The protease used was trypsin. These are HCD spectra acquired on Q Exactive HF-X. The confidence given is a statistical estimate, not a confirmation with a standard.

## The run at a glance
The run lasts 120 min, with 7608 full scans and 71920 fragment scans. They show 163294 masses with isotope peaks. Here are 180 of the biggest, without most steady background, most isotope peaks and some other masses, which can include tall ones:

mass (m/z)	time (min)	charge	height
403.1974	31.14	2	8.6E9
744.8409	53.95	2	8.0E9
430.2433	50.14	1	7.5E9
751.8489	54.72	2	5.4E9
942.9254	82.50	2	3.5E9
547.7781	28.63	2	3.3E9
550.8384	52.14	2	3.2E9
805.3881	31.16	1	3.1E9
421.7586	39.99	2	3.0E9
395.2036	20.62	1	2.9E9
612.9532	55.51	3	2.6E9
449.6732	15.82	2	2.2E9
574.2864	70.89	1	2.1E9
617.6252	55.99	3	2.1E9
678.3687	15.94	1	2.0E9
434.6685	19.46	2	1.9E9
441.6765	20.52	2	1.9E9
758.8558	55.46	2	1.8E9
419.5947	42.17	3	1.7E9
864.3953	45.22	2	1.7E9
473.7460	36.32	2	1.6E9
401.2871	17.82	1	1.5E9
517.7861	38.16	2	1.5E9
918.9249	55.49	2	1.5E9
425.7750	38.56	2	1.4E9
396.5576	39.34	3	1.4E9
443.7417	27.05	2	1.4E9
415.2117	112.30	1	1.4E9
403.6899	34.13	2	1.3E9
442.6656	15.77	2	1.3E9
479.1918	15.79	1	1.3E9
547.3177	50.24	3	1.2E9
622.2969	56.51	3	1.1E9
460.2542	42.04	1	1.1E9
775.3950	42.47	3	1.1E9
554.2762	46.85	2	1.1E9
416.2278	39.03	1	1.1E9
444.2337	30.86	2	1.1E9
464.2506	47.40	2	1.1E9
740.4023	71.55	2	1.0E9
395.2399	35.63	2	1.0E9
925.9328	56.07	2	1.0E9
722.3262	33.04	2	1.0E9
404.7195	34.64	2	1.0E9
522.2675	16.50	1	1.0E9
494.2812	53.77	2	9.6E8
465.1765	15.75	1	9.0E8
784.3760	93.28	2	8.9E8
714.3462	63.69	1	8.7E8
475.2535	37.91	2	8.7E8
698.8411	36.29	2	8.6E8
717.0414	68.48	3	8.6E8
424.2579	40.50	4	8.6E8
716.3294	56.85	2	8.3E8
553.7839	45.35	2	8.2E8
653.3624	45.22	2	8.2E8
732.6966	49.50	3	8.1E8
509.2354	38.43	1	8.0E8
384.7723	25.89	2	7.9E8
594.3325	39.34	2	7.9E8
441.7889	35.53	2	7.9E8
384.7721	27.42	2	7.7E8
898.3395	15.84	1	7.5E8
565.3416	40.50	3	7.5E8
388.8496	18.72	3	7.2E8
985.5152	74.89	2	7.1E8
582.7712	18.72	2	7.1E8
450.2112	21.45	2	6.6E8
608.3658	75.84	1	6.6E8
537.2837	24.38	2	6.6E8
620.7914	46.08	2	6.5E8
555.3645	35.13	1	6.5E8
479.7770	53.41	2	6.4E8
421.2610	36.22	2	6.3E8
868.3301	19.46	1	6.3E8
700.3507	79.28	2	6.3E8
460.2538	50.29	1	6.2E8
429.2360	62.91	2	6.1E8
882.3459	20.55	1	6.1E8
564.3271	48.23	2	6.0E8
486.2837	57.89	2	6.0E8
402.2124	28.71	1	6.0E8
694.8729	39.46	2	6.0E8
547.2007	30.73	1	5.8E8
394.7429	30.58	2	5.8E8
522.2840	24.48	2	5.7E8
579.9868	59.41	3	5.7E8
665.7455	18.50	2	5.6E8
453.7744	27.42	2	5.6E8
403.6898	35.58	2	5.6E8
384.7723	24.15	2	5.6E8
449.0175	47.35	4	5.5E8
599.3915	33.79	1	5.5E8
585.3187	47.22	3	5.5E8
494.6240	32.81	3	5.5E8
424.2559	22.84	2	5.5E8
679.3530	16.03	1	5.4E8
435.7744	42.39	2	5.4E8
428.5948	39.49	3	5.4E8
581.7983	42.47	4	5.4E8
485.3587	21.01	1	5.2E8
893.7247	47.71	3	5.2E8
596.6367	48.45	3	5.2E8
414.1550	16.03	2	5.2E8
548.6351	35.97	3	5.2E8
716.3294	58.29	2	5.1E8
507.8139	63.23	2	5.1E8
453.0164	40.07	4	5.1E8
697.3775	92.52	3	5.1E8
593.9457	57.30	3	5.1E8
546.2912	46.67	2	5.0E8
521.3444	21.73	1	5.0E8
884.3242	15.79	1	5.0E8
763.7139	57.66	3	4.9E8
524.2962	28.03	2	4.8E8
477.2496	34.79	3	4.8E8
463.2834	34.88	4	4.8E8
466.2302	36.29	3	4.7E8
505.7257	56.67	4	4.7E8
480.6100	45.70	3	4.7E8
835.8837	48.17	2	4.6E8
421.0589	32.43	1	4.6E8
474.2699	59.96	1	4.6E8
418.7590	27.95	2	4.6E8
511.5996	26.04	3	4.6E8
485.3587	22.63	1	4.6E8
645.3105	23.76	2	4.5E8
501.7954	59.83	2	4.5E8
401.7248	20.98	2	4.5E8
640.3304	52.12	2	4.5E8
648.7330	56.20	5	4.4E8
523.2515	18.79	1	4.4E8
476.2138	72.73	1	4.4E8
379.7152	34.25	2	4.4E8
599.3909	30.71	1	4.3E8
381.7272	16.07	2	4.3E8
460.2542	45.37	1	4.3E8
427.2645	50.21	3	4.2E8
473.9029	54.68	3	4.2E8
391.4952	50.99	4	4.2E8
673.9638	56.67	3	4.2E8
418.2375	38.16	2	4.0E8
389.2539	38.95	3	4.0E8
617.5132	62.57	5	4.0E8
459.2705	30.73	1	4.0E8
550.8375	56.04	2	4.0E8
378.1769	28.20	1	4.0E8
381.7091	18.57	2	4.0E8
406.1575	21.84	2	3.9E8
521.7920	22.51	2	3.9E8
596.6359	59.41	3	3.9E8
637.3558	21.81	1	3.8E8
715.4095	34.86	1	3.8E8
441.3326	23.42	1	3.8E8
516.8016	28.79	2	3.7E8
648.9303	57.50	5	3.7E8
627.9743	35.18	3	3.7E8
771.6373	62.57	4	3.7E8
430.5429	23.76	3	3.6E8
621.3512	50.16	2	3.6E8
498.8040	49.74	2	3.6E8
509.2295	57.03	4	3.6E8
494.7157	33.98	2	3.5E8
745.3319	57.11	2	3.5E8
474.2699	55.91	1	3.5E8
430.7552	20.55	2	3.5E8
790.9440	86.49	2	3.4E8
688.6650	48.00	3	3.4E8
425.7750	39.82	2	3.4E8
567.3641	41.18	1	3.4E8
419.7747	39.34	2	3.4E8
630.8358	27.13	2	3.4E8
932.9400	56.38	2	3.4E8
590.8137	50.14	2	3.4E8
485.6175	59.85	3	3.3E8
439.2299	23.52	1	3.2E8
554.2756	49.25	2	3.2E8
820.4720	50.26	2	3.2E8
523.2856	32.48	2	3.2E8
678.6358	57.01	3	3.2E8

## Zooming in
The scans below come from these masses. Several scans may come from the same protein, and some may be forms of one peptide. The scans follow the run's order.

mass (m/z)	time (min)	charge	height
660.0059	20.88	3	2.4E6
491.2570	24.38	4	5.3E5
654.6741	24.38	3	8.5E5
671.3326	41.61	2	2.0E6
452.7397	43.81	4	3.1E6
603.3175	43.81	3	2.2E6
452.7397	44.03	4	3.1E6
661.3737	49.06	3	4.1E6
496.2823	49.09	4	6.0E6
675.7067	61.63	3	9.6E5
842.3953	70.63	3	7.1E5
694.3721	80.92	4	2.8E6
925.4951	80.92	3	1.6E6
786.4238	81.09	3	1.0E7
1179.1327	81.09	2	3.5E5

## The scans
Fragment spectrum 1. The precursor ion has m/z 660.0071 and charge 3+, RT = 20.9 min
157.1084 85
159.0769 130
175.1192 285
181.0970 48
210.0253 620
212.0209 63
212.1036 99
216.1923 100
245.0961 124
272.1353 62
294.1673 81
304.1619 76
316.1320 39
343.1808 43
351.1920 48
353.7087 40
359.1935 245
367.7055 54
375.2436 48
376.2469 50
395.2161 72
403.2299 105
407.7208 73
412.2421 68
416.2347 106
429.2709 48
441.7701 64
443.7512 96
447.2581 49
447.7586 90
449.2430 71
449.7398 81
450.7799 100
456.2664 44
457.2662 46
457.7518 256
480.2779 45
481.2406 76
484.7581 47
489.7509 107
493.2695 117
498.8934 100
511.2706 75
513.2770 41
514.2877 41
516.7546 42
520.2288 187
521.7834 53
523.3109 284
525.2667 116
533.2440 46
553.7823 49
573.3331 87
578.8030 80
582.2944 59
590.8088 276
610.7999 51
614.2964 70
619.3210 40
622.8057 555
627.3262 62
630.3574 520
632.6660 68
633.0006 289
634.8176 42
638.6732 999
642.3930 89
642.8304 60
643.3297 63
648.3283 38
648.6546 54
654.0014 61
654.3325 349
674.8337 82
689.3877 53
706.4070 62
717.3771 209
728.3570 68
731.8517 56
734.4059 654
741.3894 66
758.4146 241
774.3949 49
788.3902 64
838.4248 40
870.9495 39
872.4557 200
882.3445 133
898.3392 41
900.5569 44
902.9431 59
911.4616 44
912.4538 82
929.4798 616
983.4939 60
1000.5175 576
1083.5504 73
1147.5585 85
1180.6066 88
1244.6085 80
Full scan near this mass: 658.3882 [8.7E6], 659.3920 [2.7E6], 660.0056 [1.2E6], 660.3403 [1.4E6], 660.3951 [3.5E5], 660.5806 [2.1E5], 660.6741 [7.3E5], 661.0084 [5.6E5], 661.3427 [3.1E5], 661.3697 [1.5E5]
Top hit: RHTKPNPM[Oxidation]AGNQGGIVER [secure, 99%]
Identified fragments:
175.1192 y1
304.1619 y2
403.2299 y3
573.3331 y5
630.3574 y6
758.4146 y7
872.4557 y8
929.4798 y9
1000.5175 y10
1147.5585 y11
1244.6085 y12
622.8057 y12²⁺
728.3570 y14²⁺
911.4616 y17²⁺
294.1673 b2
395.2161 b3
523.3109 b4
734.4059 b6
367.7055 b6²⁺
416.2347 b7²⁺
489.7509 b8²⁺
525.2667 b9²⁺
553.7823 b10²⁺
610.7999 b11²⁺
674.8337 b12²⁺
731.8517 b14²⁺
788.3902 b15²⁺
157.1084 y1-H2O
741.3894 y7-NH3
912.4538 y9-NH3
983.4939 y10-NH3
1083.5504 y11-CH4SO
1180.6066 y12-CH4SO
590.8088 y12-CH4SO²⁺
614.2964 y12-NH3²⁺
902.9431 y17-NH3²⁺
717.3771 b6-NH3
359.1935 b6-NH3²⁺
407.7208 b7-NH3²⁺
481.2406 b8-NH3²⁺
516.7546 b9-NH3²⁺
706.4070 a6
638.6732 p-CH4SO³⁺
654.0014 p-H2O³⁺
654.3325 p-NH3³⁺
212.1036 internal PN
245.0961 internal PM[Oxidation]
316.1320 internal PM[Oxidation]A

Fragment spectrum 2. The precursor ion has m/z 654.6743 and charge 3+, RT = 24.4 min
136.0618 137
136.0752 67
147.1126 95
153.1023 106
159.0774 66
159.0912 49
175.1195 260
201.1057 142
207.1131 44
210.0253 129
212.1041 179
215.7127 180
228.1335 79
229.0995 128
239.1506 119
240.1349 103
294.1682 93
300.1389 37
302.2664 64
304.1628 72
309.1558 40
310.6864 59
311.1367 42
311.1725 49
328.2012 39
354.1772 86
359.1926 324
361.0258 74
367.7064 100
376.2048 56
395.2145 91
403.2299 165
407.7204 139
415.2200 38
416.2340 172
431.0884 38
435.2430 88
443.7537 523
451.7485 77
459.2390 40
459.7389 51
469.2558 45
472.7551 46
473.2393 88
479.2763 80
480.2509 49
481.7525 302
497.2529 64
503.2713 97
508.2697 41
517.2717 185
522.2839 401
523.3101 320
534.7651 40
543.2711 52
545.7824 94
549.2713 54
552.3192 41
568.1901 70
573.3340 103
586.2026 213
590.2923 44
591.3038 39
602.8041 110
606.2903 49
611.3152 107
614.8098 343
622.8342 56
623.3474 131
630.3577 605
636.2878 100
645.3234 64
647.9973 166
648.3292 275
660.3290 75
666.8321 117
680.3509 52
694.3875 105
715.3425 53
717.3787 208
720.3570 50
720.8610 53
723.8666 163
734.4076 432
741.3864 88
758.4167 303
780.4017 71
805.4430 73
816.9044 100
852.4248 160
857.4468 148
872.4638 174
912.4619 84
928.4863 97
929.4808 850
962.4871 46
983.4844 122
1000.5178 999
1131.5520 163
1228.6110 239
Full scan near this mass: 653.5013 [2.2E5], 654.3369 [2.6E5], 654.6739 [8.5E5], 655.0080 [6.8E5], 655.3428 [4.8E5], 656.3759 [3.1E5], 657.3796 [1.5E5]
Against scan 1, this peptide measures about 16.00 Da lighter. The peaks in common include that scan's y2, y3, y5, y6, y7, y8, y9 and y10. Shifted by that mass, divided by the ion's charge: that scan's b8²⁺ to 481.7525, b9²⁺ to 517.2717, b10²⁺ to 545.7824, b11²⁺ to 602.8041, b12²⁺ to 666.8321.
Top hit: RHTKPNPMAGNQGGIVER [secure, 99%]
Identified fragments:
175.1195 y1
304.1628 y2
403.2299 y3
573.3340 y5
630.3577 y6
758.4167 y7
872.4638 y8
929.4808 y9
1000.5178 y10
1131.5520 y11
1228.6110 y12
614.8098 y12²⁺
720.3570 y14²⁺
294.1682 b2
395.2145 b3
523.3101 b4
310.6864 b5²⁺
734.4076 b6
367.7064 b6²⁺
416.2340 b7²⁺
481.7525 b8²⁺
517.2717 b9²⁺
545.7824 b10²⁺
602.8041 b11²⁺
666.8321 b12²⁺
780.4017 b15²⁺
741.3864 y7-NH3
912.4619 y9-NH3
983.4844 y10-NH3
606.2903 y12-NH3²⁺
717.3787 b6-NH3
359.1926 b6-NH3²⁺
407.7204 b7-NH3²⁺
473.2393 b8-NH3²⁺
508.2697 b9-H2O²⁺
715.3425 b14-NH3²⁺
201.1057 internal PM-CO
212.1041 internal PN
228.1335 internal GGI
229.0995 internal PM
300.1389 internal PMA
309.1558 internal PNP
720.8610 y14²⁺+i

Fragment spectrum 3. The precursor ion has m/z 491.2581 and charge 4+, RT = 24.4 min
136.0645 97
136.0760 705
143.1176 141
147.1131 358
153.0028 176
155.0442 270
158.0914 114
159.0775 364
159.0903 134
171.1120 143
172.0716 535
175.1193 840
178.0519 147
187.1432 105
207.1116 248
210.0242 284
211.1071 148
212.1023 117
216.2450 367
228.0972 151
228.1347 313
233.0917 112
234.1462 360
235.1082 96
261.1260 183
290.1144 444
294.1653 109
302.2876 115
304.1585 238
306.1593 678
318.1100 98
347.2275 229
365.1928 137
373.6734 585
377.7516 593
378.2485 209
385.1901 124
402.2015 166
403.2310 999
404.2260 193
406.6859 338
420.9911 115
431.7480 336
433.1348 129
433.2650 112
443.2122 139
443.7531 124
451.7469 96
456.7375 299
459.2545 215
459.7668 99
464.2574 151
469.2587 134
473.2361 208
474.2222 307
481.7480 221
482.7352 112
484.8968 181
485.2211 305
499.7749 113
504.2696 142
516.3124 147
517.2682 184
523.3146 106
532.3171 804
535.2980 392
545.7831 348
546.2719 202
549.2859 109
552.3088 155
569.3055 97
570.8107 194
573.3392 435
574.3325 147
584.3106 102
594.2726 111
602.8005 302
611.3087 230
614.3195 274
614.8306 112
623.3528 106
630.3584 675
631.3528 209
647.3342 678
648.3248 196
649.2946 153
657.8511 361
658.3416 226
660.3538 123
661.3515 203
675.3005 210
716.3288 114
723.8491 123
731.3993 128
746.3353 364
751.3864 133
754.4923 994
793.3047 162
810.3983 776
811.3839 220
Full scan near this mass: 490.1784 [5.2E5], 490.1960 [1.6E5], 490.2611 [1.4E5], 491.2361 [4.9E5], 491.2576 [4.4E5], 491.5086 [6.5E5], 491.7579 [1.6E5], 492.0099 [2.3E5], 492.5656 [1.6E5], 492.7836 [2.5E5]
Same neutral mass as scan 2, at another charge and at about the same time. Recurring here: scan 2's b9²⁺, b10²⁺, b11²⁺, y1, y2, y3, y5 and y6.
Top hit: RHTKPNPMAGNQGGIVER [secure, 99%]
Identified fragments:
175.1193 y1
304.1585 y2
403.2310 y3
516.3124 y4
573.3392 y5
630.3584 y6
294.1653 b2
523.3146 b4
481.7480 b8²⁺
517.2682 b9²⁺
545.7831 b10²⁺
602.8005 b11²⁺
402.2015 b11³⁺
723.8491 b14²⁺
158.0914 y1-NH3
456.7375 y9-NH3²⁺
473.2361 b8-NH3²⁺
228.1347 internal GGI
464.2574 internal HTKP

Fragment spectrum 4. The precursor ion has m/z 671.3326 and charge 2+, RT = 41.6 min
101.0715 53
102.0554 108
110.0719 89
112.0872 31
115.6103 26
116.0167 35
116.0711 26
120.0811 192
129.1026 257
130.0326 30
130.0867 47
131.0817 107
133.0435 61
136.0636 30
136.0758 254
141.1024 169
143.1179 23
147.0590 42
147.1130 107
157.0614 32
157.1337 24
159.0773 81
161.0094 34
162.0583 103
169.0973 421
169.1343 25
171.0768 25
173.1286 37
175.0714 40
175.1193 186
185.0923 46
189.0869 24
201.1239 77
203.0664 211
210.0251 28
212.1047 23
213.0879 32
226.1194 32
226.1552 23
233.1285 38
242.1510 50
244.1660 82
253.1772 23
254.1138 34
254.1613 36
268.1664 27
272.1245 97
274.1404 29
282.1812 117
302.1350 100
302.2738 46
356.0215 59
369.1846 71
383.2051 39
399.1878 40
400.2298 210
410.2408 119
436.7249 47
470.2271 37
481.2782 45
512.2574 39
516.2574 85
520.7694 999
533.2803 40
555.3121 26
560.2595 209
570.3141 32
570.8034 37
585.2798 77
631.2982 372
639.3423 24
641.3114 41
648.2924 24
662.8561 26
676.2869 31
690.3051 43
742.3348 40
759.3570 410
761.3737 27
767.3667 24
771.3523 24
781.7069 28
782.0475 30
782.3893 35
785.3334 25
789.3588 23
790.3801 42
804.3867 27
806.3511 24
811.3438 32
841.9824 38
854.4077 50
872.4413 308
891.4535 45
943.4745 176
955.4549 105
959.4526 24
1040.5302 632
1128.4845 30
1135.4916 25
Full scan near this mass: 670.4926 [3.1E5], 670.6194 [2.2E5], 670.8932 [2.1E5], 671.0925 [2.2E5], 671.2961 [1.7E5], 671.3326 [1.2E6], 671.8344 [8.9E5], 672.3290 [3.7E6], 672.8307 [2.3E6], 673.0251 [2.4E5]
Top hit: SDVPALQAC[Carbamidomethyl]PQR [secure, 99%]
Identified fragments:
175.1193 y1
400.2298 y3
560.2595 y4
631.2982 y5
759.3570 y6
872.4413 y7
436.7249 y7²⁺
943.4745 y8
1040.5302 y9
520.7694 y9²⁺
203.0664 b2
302.1350 b3
399.1878 b4
470.2271 b5
383.2051 y3-NH3
742.3348 y6-NH3
512.2574 y9-NH3²⁺
175.0714 a2
274.1404 a3
141.1024 internal PA-CO
169.0973 internal PA
226.1194 internal PQ
242.1510 internal LQ
268.1664 internal VPA
282.1812 internal PAL
410.2408 internal PALQ
481.2782 internal PALQA
641.3114 internal PALQAC[Carbamidomethyl]
101.0715 imm. Q
112.0872 imm. R-NH3
133.0435 imm. C(cam)

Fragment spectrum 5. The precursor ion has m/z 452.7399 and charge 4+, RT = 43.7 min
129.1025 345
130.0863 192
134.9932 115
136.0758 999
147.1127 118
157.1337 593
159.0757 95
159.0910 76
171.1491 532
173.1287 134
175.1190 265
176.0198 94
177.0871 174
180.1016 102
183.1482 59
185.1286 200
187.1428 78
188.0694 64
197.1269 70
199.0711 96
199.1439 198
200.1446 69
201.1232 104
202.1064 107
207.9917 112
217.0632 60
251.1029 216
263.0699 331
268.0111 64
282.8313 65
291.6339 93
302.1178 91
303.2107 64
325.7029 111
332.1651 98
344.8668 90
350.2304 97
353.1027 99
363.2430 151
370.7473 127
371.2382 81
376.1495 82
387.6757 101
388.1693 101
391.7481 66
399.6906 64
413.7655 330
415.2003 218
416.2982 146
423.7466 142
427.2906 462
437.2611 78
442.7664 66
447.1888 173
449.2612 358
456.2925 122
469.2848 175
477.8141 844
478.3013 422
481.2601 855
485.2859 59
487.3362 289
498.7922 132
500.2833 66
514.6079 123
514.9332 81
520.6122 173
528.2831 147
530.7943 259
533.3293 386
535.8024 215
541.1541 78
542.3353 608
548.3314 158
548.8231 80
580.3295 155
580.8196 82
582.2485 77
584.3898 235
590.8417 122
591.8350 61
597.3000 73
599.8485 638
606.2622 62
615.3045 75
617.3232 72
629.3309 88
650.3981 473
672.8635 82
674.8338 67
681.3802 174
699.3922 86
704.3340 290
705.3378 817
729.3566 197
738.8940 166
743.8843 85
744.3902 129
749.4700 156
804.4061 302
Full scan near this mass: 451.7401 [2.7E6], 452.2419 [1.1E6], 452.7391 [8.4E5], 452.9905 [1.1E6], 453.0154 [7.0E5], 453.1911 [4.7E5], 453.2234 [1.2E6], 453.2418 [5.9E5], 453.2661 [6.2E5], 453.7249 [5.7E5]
Top hit: ALM[Oxidation]DYDETLRPALRK [secure, 99%]
Identified fragments:
147.1127 y1
303.2107 y2
416.2982 y3
487.3362 y4
584.3898 y5
370.7473 y6²⁺
427.2906 y7²⁺
477.8141 y8²⁺
542.3353 y9²⁺
599.8485 y10²⁺
681.3802 y11²⁺
738.8940 y12²⁺
185.1286 b2
332.1651 b3
447.1888 b4
129.1025 y1-H2O
130.0863 y1-NH3
533.3293 y9-H2O²⁺
590.8417 y10-H2O²⁺
672.8635 y11-NH3²⁺
157.1337 a2
371.2382 internal TLR
500.2833 internal ETLR
136.0758 imm. Y

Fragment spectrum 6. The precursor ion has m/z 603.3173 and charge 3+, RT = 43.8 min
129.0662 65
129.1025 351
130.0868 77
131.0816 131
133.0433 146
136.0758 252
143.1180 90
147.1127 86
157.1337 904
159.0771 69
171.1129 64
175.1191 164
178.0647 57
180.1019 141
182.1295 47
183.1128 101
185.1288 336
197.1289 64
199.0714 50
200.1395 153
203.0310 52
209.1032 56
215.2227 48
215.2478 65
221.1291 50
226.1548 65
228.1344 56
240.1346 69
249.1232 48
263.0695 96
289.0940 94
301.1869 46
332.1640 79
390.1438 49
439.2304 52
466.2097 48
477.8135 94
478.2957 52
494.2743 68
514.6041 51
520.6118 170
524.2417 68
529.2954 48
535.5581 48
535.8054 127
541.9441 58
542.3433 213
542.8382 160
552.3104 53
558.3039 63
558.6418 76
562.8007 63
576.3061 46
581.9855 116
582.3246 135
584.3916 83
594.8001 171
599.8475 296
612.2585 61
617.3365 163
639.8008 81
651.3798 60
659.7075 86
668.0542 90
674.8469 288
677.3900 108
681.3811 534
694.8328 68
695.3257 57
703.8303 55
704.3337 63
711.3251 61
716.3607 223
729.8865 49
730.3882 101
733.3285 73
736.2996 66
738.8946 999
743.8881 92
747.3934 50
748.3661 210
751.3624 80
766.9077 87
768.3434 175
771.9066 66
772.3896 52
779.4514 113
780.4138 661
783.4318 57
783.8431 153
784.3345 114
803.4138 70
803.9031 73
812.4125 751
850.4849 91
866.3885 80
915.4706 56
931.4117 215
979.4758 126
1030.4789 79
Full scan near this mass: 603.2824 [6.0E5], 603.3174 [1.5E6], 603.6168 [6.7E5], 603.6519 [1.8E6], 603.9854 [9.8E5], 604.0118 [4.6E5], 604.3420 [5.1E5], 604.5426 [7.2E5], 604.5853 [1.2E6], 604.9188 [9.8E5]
The same neutral mass as scan 5, in a different charge state and at about the same time. Recurring here: that scan's b2, b3, y1, y5, y8²⁺, y10²⁺, y11²⁺ and y12²⁺.
Top hit: ALM[Oxidation]DYDETLRPALRK [secure, 99%]
Identified fragments:
147.1127 y1
584.3916 y5
477.8135 y8²⁺
599.8475 y10²⁺
681.3811 y11²⁺
738.8946 y12²⁺
812.4125 y13²⁺
541.9441 y13³⁺
185.1288 b2
332.1640 b3
129.1025 y1-H2O
130.0868 y1-NH3
200.1395 y3-NH3²⁺
729.8865 y12-H2O²⁺
730.3882 y12-NH3²⁺
780.4138 y13-CH4SO²⁺
803.4138 y13-H2O²⁺
803.9031 y13-NH3²⁺
157.1337 a2
581.9855 p-CH4SO³⁺
136.0758 imm. Y
582.3246 p-CH4SO³⁺+i
Probably mixed in: QVLDNLTM[Oxidation]EK (2+), giving b2 228.1344, y4 524.2417, y6 751.3624, y7 866.3885, y8 979.4758

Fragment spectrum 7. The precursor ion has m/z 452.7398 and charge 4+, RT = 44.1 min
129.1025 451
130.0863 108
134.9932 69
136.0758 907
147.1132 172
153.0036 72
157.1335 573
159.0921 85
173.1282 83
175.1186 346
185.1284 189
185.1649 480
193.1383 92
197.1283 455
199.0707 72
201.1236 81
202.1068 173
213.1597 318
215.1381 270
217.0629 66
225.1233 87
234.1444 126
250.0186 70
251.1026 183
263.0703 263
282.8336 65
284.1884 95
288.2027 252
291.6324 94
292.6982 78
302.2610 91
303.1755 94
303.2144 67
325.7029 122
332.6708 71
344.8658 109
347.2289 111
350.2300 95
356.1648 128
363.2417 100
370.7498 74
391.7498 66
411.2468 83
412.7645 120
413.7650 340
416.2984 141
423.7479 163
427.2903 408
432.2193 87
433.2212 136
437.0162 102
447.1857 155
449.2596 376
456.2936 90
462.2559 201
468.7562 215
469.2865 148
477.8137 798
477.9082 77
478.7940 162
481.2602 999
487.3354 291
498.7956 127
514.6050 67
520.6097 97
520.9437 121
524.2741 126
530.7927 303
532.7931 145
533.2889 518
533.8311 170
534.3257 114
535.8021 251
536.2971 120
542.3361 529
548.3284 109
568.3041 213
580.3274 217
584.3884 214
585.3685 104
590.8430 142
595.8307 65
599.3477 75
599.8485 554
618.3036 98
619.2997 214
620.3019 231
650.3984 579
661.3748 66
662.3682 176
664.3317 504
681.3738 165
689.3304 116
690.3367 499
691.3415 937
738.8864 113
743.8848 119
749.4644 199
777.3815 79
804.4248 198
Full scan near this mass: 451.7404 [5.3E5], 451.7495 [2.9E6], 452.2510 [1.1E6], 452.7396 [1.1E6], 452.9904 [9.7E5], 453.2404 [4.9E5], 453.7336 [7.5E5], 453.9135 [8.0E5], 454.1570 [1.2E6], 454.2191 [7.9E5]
Same neutral mass as scan 6, in a different charge state and at about the same time. The peaks in common include that scan's b2, y1, y5, y8²⁺ and y10²⁺.
Top hit: ALM[Oxidation]DYDETLRPALRK [secure, 99%]
Identified fragments:
147.1132 y1
303.2144 y2
416.2984 y3
487.3354 y4
584.3884 y5
292.6982 y5²⁺
370.7498 y6²⁺
427.2903 y7²⁺
477.8137 y8²⁺
542.3361 y9²⁺
599.8485 y10²⁺
185.1284 b2
129.1025 y1-H2O
130.0863 y1-NH3
590.8430 y10-H2O²⁺
157.1335 a2
136.0758 imm. Y

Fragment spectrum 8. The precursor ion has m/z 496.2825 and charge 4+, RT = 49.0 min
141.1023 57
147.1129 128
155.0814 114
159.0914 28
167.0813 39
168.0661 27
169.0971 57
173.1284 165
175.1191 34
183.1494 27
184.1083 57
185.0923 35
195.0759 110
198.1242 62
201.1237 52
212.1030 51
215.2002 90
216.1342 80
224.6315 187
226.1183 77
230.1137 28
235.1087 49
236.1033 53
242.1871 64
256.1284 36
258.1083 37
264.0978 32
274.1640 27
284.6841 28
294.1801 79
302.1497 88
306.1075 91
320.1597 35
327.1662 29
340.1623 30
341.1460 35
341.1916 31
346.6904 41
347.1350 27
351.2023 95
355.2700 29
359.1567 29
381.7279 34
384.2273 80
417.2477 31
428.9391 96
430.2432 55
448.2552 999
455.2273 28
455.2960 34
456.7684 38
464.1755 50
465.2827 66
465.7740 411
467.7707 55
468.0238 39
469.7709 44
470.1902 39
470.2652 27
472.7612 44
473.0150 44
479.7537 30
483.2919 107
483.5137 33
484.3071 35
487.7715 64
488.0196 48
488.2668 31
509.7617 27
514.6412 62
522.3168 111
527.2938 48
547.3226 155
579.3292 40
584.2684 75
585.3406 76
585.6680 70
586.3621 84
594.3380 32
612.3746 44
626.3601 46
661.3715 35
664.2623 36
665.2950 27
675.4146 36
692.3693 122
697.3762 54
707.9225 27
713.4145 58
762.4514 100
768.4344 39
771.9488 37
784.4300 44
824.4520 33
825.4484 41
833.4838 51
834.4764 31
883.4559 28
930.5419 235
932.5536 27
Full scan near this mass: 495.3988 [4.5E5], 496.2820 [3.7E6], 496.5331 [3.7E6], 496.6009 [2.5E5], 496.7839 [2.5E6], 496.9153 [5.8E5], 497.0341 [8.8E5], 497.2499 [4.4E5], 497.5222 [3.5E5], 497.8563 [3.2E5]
Top hit: NPQTGAEIKIPASKVPGFK [secure, 99%]
Identified fragments:
147.1129 y1
294.1801 y2
351.2023 y3
448.2552 y4
224.6315 y4²⁺
547.3226 y5
274.1640 y5²⁺
675.4146 y6
762.4514 y7
381.7279 y7²⁺
833.4838 y8
417.2477 y8²⁺
930.5419 y9
465.7740 y9²⁺
522.3168 y10²⁺
586.3621 y11²⁺
428.9391 y12³⁺
514.6412 y15³⁺
467.7707 y18⁴⁺
212.1030 b2
340.1623 b3
430.2432 y4-H2O
456.7684 y9-H2O²⁺
195.0759 b2-NH3
184.1083 a2
661.3715 p³⁺
141.1023 internal PA-CO
155.0814 internal PG
169.0971 internal PA
198.1242 internal PQ-CO
216.1342 internal SK
226.1183 internal PQ
230.1137 internal QT
242.1871 internal IK
256.1284 internal PAS
258.1083 internal GAE
302.1497 internal PGF
327.1662 internal PQT
355.2700 internal IKI
359.1567 internal TGAE
384.2273 internal PASK
455.2273 internal PQTGA
483.2919 internal PASKV
584.2684 internal PQTGAE
468.0238 y18⁴⁺+i

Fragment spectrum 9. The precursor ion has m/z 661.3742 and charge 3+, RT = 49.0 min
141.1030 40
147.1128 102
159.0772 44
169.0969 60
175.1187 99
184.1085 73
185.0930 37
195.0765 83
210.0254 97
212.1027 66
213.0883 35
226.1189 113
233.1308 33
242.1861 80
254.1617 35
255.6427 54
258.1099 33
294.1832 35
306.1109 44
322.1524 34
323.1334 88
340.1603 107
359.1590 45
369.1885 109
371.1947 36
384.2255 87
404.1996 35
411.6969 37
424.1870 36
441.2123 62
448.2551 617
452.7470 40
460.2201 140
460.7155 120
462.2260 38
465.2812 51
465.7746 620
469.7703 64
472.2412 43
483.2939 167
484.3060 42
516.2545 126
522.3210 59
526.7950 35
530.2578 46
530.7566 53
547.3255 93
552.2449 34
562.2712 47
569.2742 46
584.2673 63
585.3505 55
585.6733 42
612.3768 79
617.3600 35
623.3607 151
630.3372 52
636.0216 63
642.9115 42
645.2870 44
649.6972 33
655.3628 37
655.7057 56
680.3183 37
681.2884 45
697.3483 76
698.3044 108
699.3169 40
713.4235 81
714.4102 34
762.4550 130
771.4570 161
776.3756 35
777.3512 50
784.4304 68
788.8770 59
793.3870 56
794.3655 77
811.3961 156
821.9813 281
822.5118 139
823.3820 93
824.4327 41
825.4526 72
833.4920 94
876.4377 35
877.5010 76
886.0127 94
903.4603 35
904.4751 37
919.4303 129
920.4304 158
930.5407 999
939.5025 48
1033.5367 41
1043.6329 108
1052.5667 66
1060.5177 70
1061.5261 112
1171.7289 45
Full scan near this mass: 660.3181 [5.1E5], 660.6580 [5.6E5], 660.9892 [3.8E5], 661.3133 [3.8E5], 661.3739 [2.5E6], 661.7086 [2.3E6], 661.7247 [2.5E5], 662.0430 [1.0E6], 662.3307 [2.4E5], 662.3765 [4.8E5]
Same neutral mass as scan 8, in a different charge state and at about the same time. Recurring here: that scan's y2, y4, y5, y7, y8, y9, y9²⁺ and y10²⁺.
Top hit: NPQTGAEIKIPASKVPGFK [secure, 99%]
Identified fragments:
147.1128 y1
294.1832 y2
448.2551 y4
547.3255 y5
762.4550 y7
833.4920 y8
930.5407 y9
465.7746 y9²⁺
1043.6329 y10
522.3210 y10²⁺
1171.7289 y11
642.9115 y12²⁺
771.4570 y15²⁺
821.9813 y16²⁺
886.0127 y17²⁺
623.3607 y18³⁺
212.1027 b2
340.1603 b3
441.2123 b4
569.2742 b6
698.3044 b7
811.3961 b8
939.5025 b9
1052.5667 b10
526.7950 b10²⁺
877.5010 y17-NH3²⁺
195.0765 b2-NH3
322.1524 b3-H2O
323.1334 b3-NH3
424.1870 b4-NH3
552.2449 b6-NH3
681.2884 b7-NH3
793.3870 b8-H2O
794.3655 b8-NH3
184.1085 a2
655.3628 p-H2O³⁺
655.7057 p-NH3³⁺
141.1030 internal PA-CO
159.0772 internal TG
169.0969 internal PA
226.1189 internal PQ
242.1861 internal IK
258.1099 internal GAE
359.1590 internal TGAE
371.1947 internal GAEI
384.2255 internal PASK
483.2939 internal PASKV
584.2673 internal PQTGAE

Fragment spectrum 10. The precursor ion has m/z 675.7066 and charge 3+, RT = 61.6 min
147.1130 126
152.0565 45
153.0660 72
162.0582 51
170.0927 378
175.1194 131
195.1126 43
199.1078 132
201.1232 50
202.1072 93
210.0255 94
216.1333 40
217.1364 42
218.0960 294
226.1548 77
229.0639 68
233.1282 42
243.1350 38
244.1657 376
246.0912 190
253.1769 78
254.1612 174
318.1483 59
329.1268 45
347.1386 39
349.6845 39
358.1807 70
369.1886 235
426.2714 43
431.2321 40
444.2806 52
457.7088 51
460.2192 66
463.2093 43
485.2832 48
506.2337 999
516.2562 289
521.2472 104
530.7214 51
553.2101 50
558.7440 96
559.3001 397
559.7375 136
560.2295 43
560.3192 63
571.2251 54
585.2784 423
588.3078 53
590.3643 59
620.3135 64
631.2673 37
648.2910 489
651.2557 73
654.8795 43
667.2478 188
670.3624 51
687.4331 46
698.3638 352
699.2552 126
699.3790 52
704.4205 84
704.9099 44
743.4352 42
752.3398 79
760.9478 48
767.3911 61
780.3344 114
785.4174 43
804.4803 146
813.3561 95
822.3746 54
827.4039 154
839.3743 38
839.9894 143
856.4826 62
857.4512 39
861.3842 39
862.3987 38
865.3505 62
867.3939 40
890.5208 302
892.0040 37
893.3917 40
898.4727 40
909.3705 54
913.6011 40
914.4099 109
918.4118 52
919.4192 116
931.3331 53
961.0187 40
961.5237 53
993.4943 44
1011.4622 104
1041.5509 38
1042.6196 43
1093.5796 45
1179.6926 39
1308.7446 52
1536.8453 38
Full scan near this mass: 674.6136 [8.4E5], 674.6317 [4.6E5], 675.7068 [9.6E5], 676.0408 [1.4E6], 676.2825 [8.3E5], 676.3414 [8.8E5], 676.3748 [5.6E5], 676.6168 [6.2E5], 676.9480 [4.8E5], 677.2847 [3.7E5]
Top hit: NMTASLVEHELIKTTLPK [secure, 99%]
Identified fragments:
147.1130 y1
244.1657 y2
687.4331 y6
913.6011 y8
1179.6926 y10
590.3643 y10²⁺
1308.7446 y11
654.8795 y11²⁺
704.4205 y12²⁺
760.9478 y13²⁺
804.4803 y14²⁺
839.9894 y15²⁺
890.5208 y16²⁺
246.0912 b2
347.1386 b3
226.1548 y2-H2O
229.0639 b2-NH3
329.1268 b3-H2O
218.0960 a2
444.2806 internal IKTT

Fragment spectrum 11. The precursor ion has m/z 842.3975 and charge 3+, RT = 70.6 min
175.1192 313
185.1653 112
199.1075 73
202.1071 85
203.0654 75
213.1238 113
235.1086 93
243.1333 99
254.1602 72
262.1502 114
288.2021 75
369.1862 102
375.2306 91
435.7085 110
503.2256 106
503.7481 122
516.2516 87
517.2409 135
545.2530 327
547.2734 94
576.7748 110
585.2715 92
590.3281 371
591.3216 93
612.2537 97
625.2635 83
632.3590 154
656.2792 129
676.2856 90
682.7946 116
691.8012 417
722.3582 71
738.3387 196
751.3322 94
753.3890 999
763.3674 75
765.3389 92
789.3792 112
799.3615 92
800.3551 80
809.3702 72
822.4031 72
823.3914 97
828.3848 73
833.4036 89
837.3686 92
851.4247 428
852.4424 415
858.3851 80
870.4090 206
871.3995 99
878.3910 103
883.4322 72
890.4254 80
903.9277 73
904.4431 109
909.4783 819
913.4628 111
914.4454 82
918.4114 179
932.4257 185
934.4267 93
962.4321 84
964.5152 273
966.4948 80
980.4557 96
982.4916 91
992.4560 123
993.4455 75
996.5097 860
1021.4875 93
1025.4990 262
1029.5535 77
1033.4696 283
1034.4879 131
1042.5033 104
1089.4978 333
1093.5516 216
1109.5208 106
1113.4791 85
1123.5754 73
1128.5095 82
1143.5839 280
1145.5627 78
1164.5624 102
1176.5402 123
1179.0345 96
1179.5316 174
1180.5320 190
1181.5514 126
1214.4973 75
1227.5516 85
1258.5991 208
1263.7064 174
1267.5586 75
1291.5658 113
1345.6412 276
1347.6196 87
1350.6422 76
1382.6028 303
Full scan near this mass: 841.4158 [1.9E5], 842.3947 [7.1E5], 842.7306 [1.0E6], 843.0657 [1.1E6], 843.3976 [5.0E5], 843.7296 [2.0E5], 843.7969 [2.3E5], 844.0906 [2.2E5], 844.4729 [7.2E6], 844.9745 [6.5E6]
Top hit: APTSQRNDYFSDFSGVYSQISR [secure, 99%]
Identified fragments:
175.1192 y1
262.1502 y2
375.2306 y3
590.3281 y5
753.3890 y6
852.4424 y7
909.4783 y8
996.5097 y9
1143.5839 y10
1258.5991 y11
1345.6412 y12
828.3848 y14²⁺
1128.5095 y19²⁺
1179.0345 y20²⁺
1227.5516 y21²⁺
870.4090 b8
435.7085 b8²⁺
1033.4696 b9
517.2409 b9²⁺
1180.5320 b10
1267.5586 b11
1382.6028 b12
691.8012 b12²⁺
765.3389 b13²⁺
837.3686 b15²⁺
934.4267 y16-NH3²⁺
738.3387 b7-NH3
369.1862 b7-H2O²⁺
682.7946 b12-H2O²⁺
800.3551 b14-NH3²⁺
878.3910 b16-NH3²⁺
199.1075 internal PT
203.0654 internal SD
235.1086 internal FS
1179.5316 y20²⁺+i

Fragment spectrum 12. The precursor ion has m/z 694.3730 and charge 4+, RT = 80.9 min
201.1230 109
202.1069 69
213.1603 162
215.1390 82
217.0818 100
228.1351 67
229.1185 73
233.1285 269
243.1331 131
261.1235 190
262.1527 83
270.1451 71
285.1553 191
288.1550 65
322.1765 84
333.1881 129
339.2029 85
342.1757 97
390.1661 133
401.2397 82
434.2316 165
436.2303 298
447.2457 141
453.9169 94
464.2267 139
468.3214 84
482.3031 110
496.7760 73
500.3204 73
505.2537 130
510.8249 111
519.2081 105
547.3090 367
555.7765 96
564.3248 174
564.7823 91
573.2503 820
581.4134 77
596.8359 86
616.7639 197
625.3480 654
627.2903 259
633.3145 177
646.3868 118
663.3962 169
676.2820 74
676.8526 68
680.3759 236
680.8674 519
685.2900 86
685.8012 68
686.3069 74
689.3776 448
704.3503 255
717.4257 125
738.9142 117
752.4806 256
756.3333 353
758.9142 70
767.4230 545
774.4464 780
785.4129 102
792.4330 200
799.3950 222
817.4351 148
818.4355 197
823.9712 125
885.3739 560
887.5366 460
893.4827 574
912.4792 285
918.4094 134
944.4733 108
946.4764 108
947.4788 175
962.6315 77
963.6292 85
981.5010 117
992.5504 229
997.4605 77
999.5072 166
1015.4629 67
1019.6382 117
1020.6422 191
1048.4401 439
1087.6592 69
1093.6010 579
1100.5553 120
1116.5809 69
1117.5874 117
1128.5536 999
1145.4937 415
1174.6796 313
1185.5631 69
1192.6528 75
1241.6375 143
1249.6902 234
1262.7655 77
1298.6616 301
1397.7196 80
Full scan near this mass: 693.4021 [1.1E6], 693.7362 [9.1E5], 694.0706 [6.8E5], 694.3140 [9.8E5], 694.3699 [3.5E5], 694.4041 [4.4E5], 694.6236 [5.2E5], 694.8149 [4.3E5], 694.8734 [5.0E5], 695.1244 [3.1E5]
Top hit: LDDVREALSEIGVQGVTVTEVKGFGR [secure, 99%]
Identified fragments:
436.2303 y4
564.3248 y5
663.3962 y6
792.4330 y7
893.4827 y8
447.2457 y8²⁺
992.5504 y9
496.7760 y9²⁺
1093.6010 y10
547.3090 y10²⁺
596.8359 y11²⁺
1249.6902 y12
625.3480 y12²⁺
689.3776 y13²⁺
738.9142 y14²⁺
767.4230 y15²⁺
823.9712 y16²⁺
229.1185 b2
799.3950 b7
912.4792 b8
999.5072 b9
1128.5536 b10
564.7823 b10²⁺
1241.6375 b11
1298.6616 b12
1397.7196 b13
680.3759 y13-H2O²⁺
680.8674 y13-NH3²⁺
758.9142 y15-NH3²⁺
981.5010 b9-H2O
555.7765 b10-H2O²⁺
201.1230 a2
1100.5553 a10
215.1390 internal EI-CO
217.0818 internal SE
228.1351 internal VQ
243.1331 internal EI
285.1553 internal GVQ
342.1757 internal GVQG
401.2397 internal VTVT
Probably mixed in: RLVVIGGGPIGLELAQAMQR (3+), giving y4 505.2537, b5 581.4134, y5 633.3145, y6 704.3503, b8 752.4806, y7 817.4351, y8 946.4764, b11 1019.6382, y10 1116.5809

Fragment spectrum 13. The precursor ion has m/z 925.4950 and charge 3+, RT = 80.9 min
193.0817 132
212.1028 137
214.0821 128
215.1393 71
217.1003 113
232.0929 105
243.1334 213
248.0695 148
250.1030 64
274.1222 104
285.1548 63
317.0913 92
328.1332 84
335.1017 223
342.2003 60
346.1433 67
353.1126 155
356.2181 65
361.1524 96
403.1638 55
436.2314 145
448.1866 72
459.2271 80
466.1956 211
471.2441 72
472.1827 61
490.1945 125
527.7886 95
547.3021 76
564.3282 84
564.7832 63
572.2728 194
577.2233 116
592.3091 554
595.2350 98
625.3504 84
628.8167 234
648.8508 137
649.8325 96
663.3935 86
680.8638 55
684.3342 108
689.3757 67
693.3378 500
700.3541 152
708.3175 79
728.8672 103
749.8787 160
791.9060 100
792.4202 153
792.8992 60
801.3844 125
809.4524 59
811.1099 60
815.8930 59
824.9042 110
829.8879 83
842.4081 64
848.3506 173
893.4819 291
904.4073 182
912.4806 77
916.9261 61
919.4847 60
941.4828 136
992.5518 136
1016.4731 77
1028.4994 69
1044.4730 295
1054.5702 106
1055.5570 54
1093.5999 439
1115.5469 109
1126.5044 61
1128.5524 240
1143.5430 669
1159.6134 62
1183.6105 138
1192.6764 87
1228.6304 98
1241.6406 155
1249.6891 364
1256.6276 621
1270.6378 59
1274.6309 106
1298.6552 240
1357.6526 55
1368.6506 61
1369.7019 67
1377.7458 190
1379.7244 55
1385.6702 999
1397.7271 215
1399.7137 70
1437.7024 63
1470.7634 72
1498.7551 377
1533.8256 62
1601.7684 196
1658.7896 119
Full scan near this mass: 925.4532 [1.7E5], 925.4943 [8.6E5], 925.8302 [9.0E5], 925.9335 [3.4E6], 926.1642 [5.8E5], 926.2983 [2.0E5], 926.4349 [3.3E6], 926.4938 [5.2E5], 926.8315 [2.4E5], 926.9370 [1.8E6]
The same neutral mass as scan 12, at another charge and at about the same time. Recurring here: scan 12's y6, y8, y9, y10, y10²⁺, y12, y12²⁺ and y13²⁺.
Top hit: LDDVREALSEIGVQGVTVTEVKGFGR [secure, 99%]
Identified fragments:
436.2314 y4
564.3282 y5
663.3935 y6
893.4819 y8
992.5518 y9
1093.5999 y10
547.3021 y10²⁺
1192.6764 y11
1249.6891 y12
625.3504 y12²⁺
1377.7458 y13
689.3757 y13²⁺
1533.8256 y15
811.1099 y23³⁺
912.4806 b8
1128.5524 b10
564.7832 b10²⁺
1241.6406 b11
1298.6552 b12
649.8325 b12²⁺
1397.7271 b13
791.9060 b15²⁺
680.8638 y13-NH3²⁺
1379.7244 b13-H2O
919.4847 p-H2O³⁺
285.1548 internal GVQ

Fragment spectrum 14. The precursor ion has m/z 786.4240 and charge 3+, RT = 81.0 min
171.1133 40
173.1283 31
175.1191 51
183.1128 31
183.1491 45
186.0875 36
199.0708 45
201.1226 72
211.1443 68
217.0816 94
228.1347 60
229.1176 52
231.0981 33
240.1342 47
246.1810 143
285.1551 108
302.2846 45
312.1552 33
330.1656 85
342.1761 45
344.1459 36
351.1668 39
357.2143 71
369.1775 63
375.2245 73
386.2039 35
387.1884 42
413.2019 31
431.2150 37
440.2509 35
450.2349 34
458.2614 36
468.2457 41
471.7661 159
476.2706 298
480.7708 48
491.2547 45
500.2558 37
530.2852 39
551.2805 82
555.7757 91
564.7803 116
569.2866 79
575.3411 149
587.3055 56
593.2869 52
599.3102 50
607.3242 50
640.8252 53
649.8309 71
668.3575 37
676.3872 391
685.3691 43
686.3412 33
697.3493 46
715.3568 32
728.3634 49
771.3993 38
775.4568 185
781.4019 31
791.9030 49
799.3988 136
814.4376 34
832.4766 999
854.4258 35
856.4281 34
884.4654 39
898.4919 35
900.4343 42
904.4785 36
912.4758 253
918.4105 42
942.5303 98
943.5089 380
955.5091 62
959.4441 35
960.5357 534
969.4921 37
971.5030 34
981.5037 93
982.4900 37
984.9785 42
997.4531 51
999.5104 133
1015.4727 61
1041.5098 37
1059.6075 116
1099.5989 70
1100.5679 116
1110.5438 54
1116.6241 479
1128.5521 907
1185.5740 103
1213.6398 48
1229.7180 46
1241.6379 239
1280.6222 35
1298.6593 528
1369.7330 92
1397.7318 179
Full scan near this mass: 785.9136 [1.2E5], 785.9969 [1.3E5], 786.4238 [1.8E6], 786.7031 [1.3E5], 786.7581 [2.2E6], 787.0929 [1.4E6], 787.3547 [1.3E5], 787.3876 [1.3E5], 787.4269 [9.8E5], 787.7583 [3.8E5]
Relative to scan 12, the neutral mass is about 417.21 Da lighter. Shared peaks include that scan's b7, b8, b9, b10, b10²⁺, b11, b12 and b13. Moved by the same mass: that scan's y6 to 246.1810 (y2 here), y7 to 375.2245 (y3 here), y8 to 476.2706 (y4 here), y9 to 575.3411 (y5 here), y10 to 676.3872 (y6 here).
Top hit: LDDVREALSEIGVQGVTVTEVK [secure, 99%]
Identified fragments:
246.1810 y2
375.2245 y3
476.2706 y4
575.3411 y5
676.3872 y6
775.4568 y7
832.4766 y8
960.5357 y9
480.7708 y9²⁺
1059.6075 y10
1116.6241 y11
1229.7180 y12
229.1176 b2
344.1459 b3
599.3102 b5
728.3634 b6
799.3988 b7
912.4758 b8
999.5104 b9
500.2558 b9²⁺
1128.5521 b10
564.7803 b10²⁺
1241.6379 b11
1298.6593 b12
649.8309 b12²⁺
1397.7318 b13
791.9030 b15²⁺
357.2143 y3-H2O
458.2614 y4-H2O
942.5303 y9-H2O
943.5089 y9-NH3
471.7661 y9-H2O²⁺
1099.5989 y11-NH3
981.5037 b9-H2O
982.4900 b9-NH3
491.2547 b9-H2O²⁺
1110.5438 b10-H2O
555.7757 b10-H2O²⁺
640.8252 b12-H2O²⁺
201.1226 a2
771.3993 a7
1213.6398 a11
1369.7330 a13
171.1133 internal IG
186.0875 internal QG
199.0708 internal SE-H2O
217.0816 internal SE
228.1347 internal VQ
231.0981 internal TE
285.1551 internal GVQ
312.1552 internal LSE-H2O
330.1656 internal LSE
342.1761 internal GVQG
386.2039 internal QGVT
387.1884 internal SEIG
431.2150 internal TVTE

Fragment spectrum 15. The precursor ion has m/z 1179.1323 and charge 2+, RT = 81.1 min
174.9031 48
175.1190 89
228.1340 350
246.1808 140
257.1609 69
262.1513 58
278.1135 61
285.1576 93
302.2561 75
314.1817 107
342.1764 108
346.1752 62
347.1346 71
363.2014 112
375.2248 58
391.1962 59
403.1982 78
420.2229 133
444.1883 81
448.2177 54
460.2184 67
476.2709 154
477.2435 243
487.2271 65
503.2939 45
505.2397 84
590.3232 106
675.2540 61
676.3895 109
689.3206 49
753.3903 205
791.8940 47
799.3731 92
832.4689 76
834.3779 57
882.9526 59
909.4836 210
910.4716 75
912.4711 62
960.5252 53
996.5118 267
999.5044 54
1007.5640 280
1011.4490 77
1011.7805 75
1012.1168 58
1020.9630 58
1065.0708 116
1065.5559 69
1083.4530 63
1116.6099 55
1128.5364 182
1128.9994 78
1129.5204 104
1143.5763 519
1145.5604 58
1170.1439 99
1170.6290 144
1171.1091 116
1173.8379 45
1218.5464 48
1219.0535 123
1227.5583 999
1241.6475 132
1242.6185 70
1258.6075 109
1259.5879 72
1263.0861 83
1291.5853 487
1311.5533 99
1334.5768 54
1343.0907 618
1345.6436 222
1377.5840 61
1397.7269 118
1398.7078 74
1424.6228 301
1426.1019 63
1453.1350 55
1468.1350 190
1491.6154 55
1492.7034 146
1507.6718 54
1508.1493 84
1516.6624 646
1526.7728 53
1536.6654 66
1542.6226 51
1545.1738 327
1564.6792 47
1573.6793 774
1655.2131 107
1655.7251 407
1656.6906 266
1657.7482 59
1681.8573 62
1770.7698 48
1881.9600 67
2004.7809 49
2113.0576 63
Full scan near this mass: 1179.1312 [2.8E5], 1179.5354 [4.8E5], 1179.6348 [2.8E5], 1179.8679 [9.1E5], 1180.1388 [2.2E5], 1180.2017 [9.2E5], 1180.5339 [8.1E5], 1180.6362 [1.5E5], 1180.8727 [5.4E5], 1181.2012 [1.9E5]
The same neutral mass as scan 14, at another charge and at about the same time. Recurring here: that scan's b15²⁺, y2, y3, y4, y6, y8, y9 and y11.
Top hit: LDDVREALSEIGVQGVTVTEVK [secure, 99%]
Identified fragments:
246.1808 y2
375.2248 y3
476.2709 y4
676.3895 y6
832.4689 y8
960.5252 y9
1116.6099 y11
1007.5640 y19²⁺
1065.0708 y20²⁺
912.4711 b8
999.5044 b9
1128.5364 b10
1241.6475 b11
1397.7269 b13
791.8940 b15²⁺
1681.8573 b16
1881.9600 b18
882.9526 b17-H2O²⁺
1170.1439 p-H2O²⁺
1170.6290 p-NH3²⁺

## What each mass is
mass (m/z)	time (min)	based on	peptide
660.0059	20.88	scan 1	RHTKPNPM[Oxidation]AGNQGGIVER
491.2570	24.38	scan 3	RHTKPNPMAGNQGGIVER
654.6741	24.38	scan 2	RHTKPNPMAGNQGGIVER
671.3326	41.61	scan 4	SDVPALQAC[Carbamidomethyl]PQR
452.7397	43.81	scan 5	ALM[Oxidation]DYDETLRPALRK
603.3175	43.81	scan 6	ALM[Oxidation]DYDETLRPALRK
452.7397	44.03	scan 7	ALM[Oxidation]DYDETLRPALRK
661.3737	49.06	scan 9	NPQTGAEIKIPASKVPGFK
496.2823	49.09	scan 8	NPQTGAEIKIPASKVPGFK
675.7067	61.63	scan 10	NMTASLVEHELIKTTLPK
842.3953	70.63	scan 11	APTSQRNDYFSDFSGVYSQISR
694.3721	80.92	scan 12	LDDVREALSEIGVQGVTVTEVKGFGR
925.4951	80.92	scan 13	LDDVREALSEIGVQGVTVTEVKGFGR
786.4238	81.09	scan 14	LDDVREALSEIGVQGVTVTEVK
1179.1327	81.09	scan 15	LDDVREALSEIGVQGVTVTEVK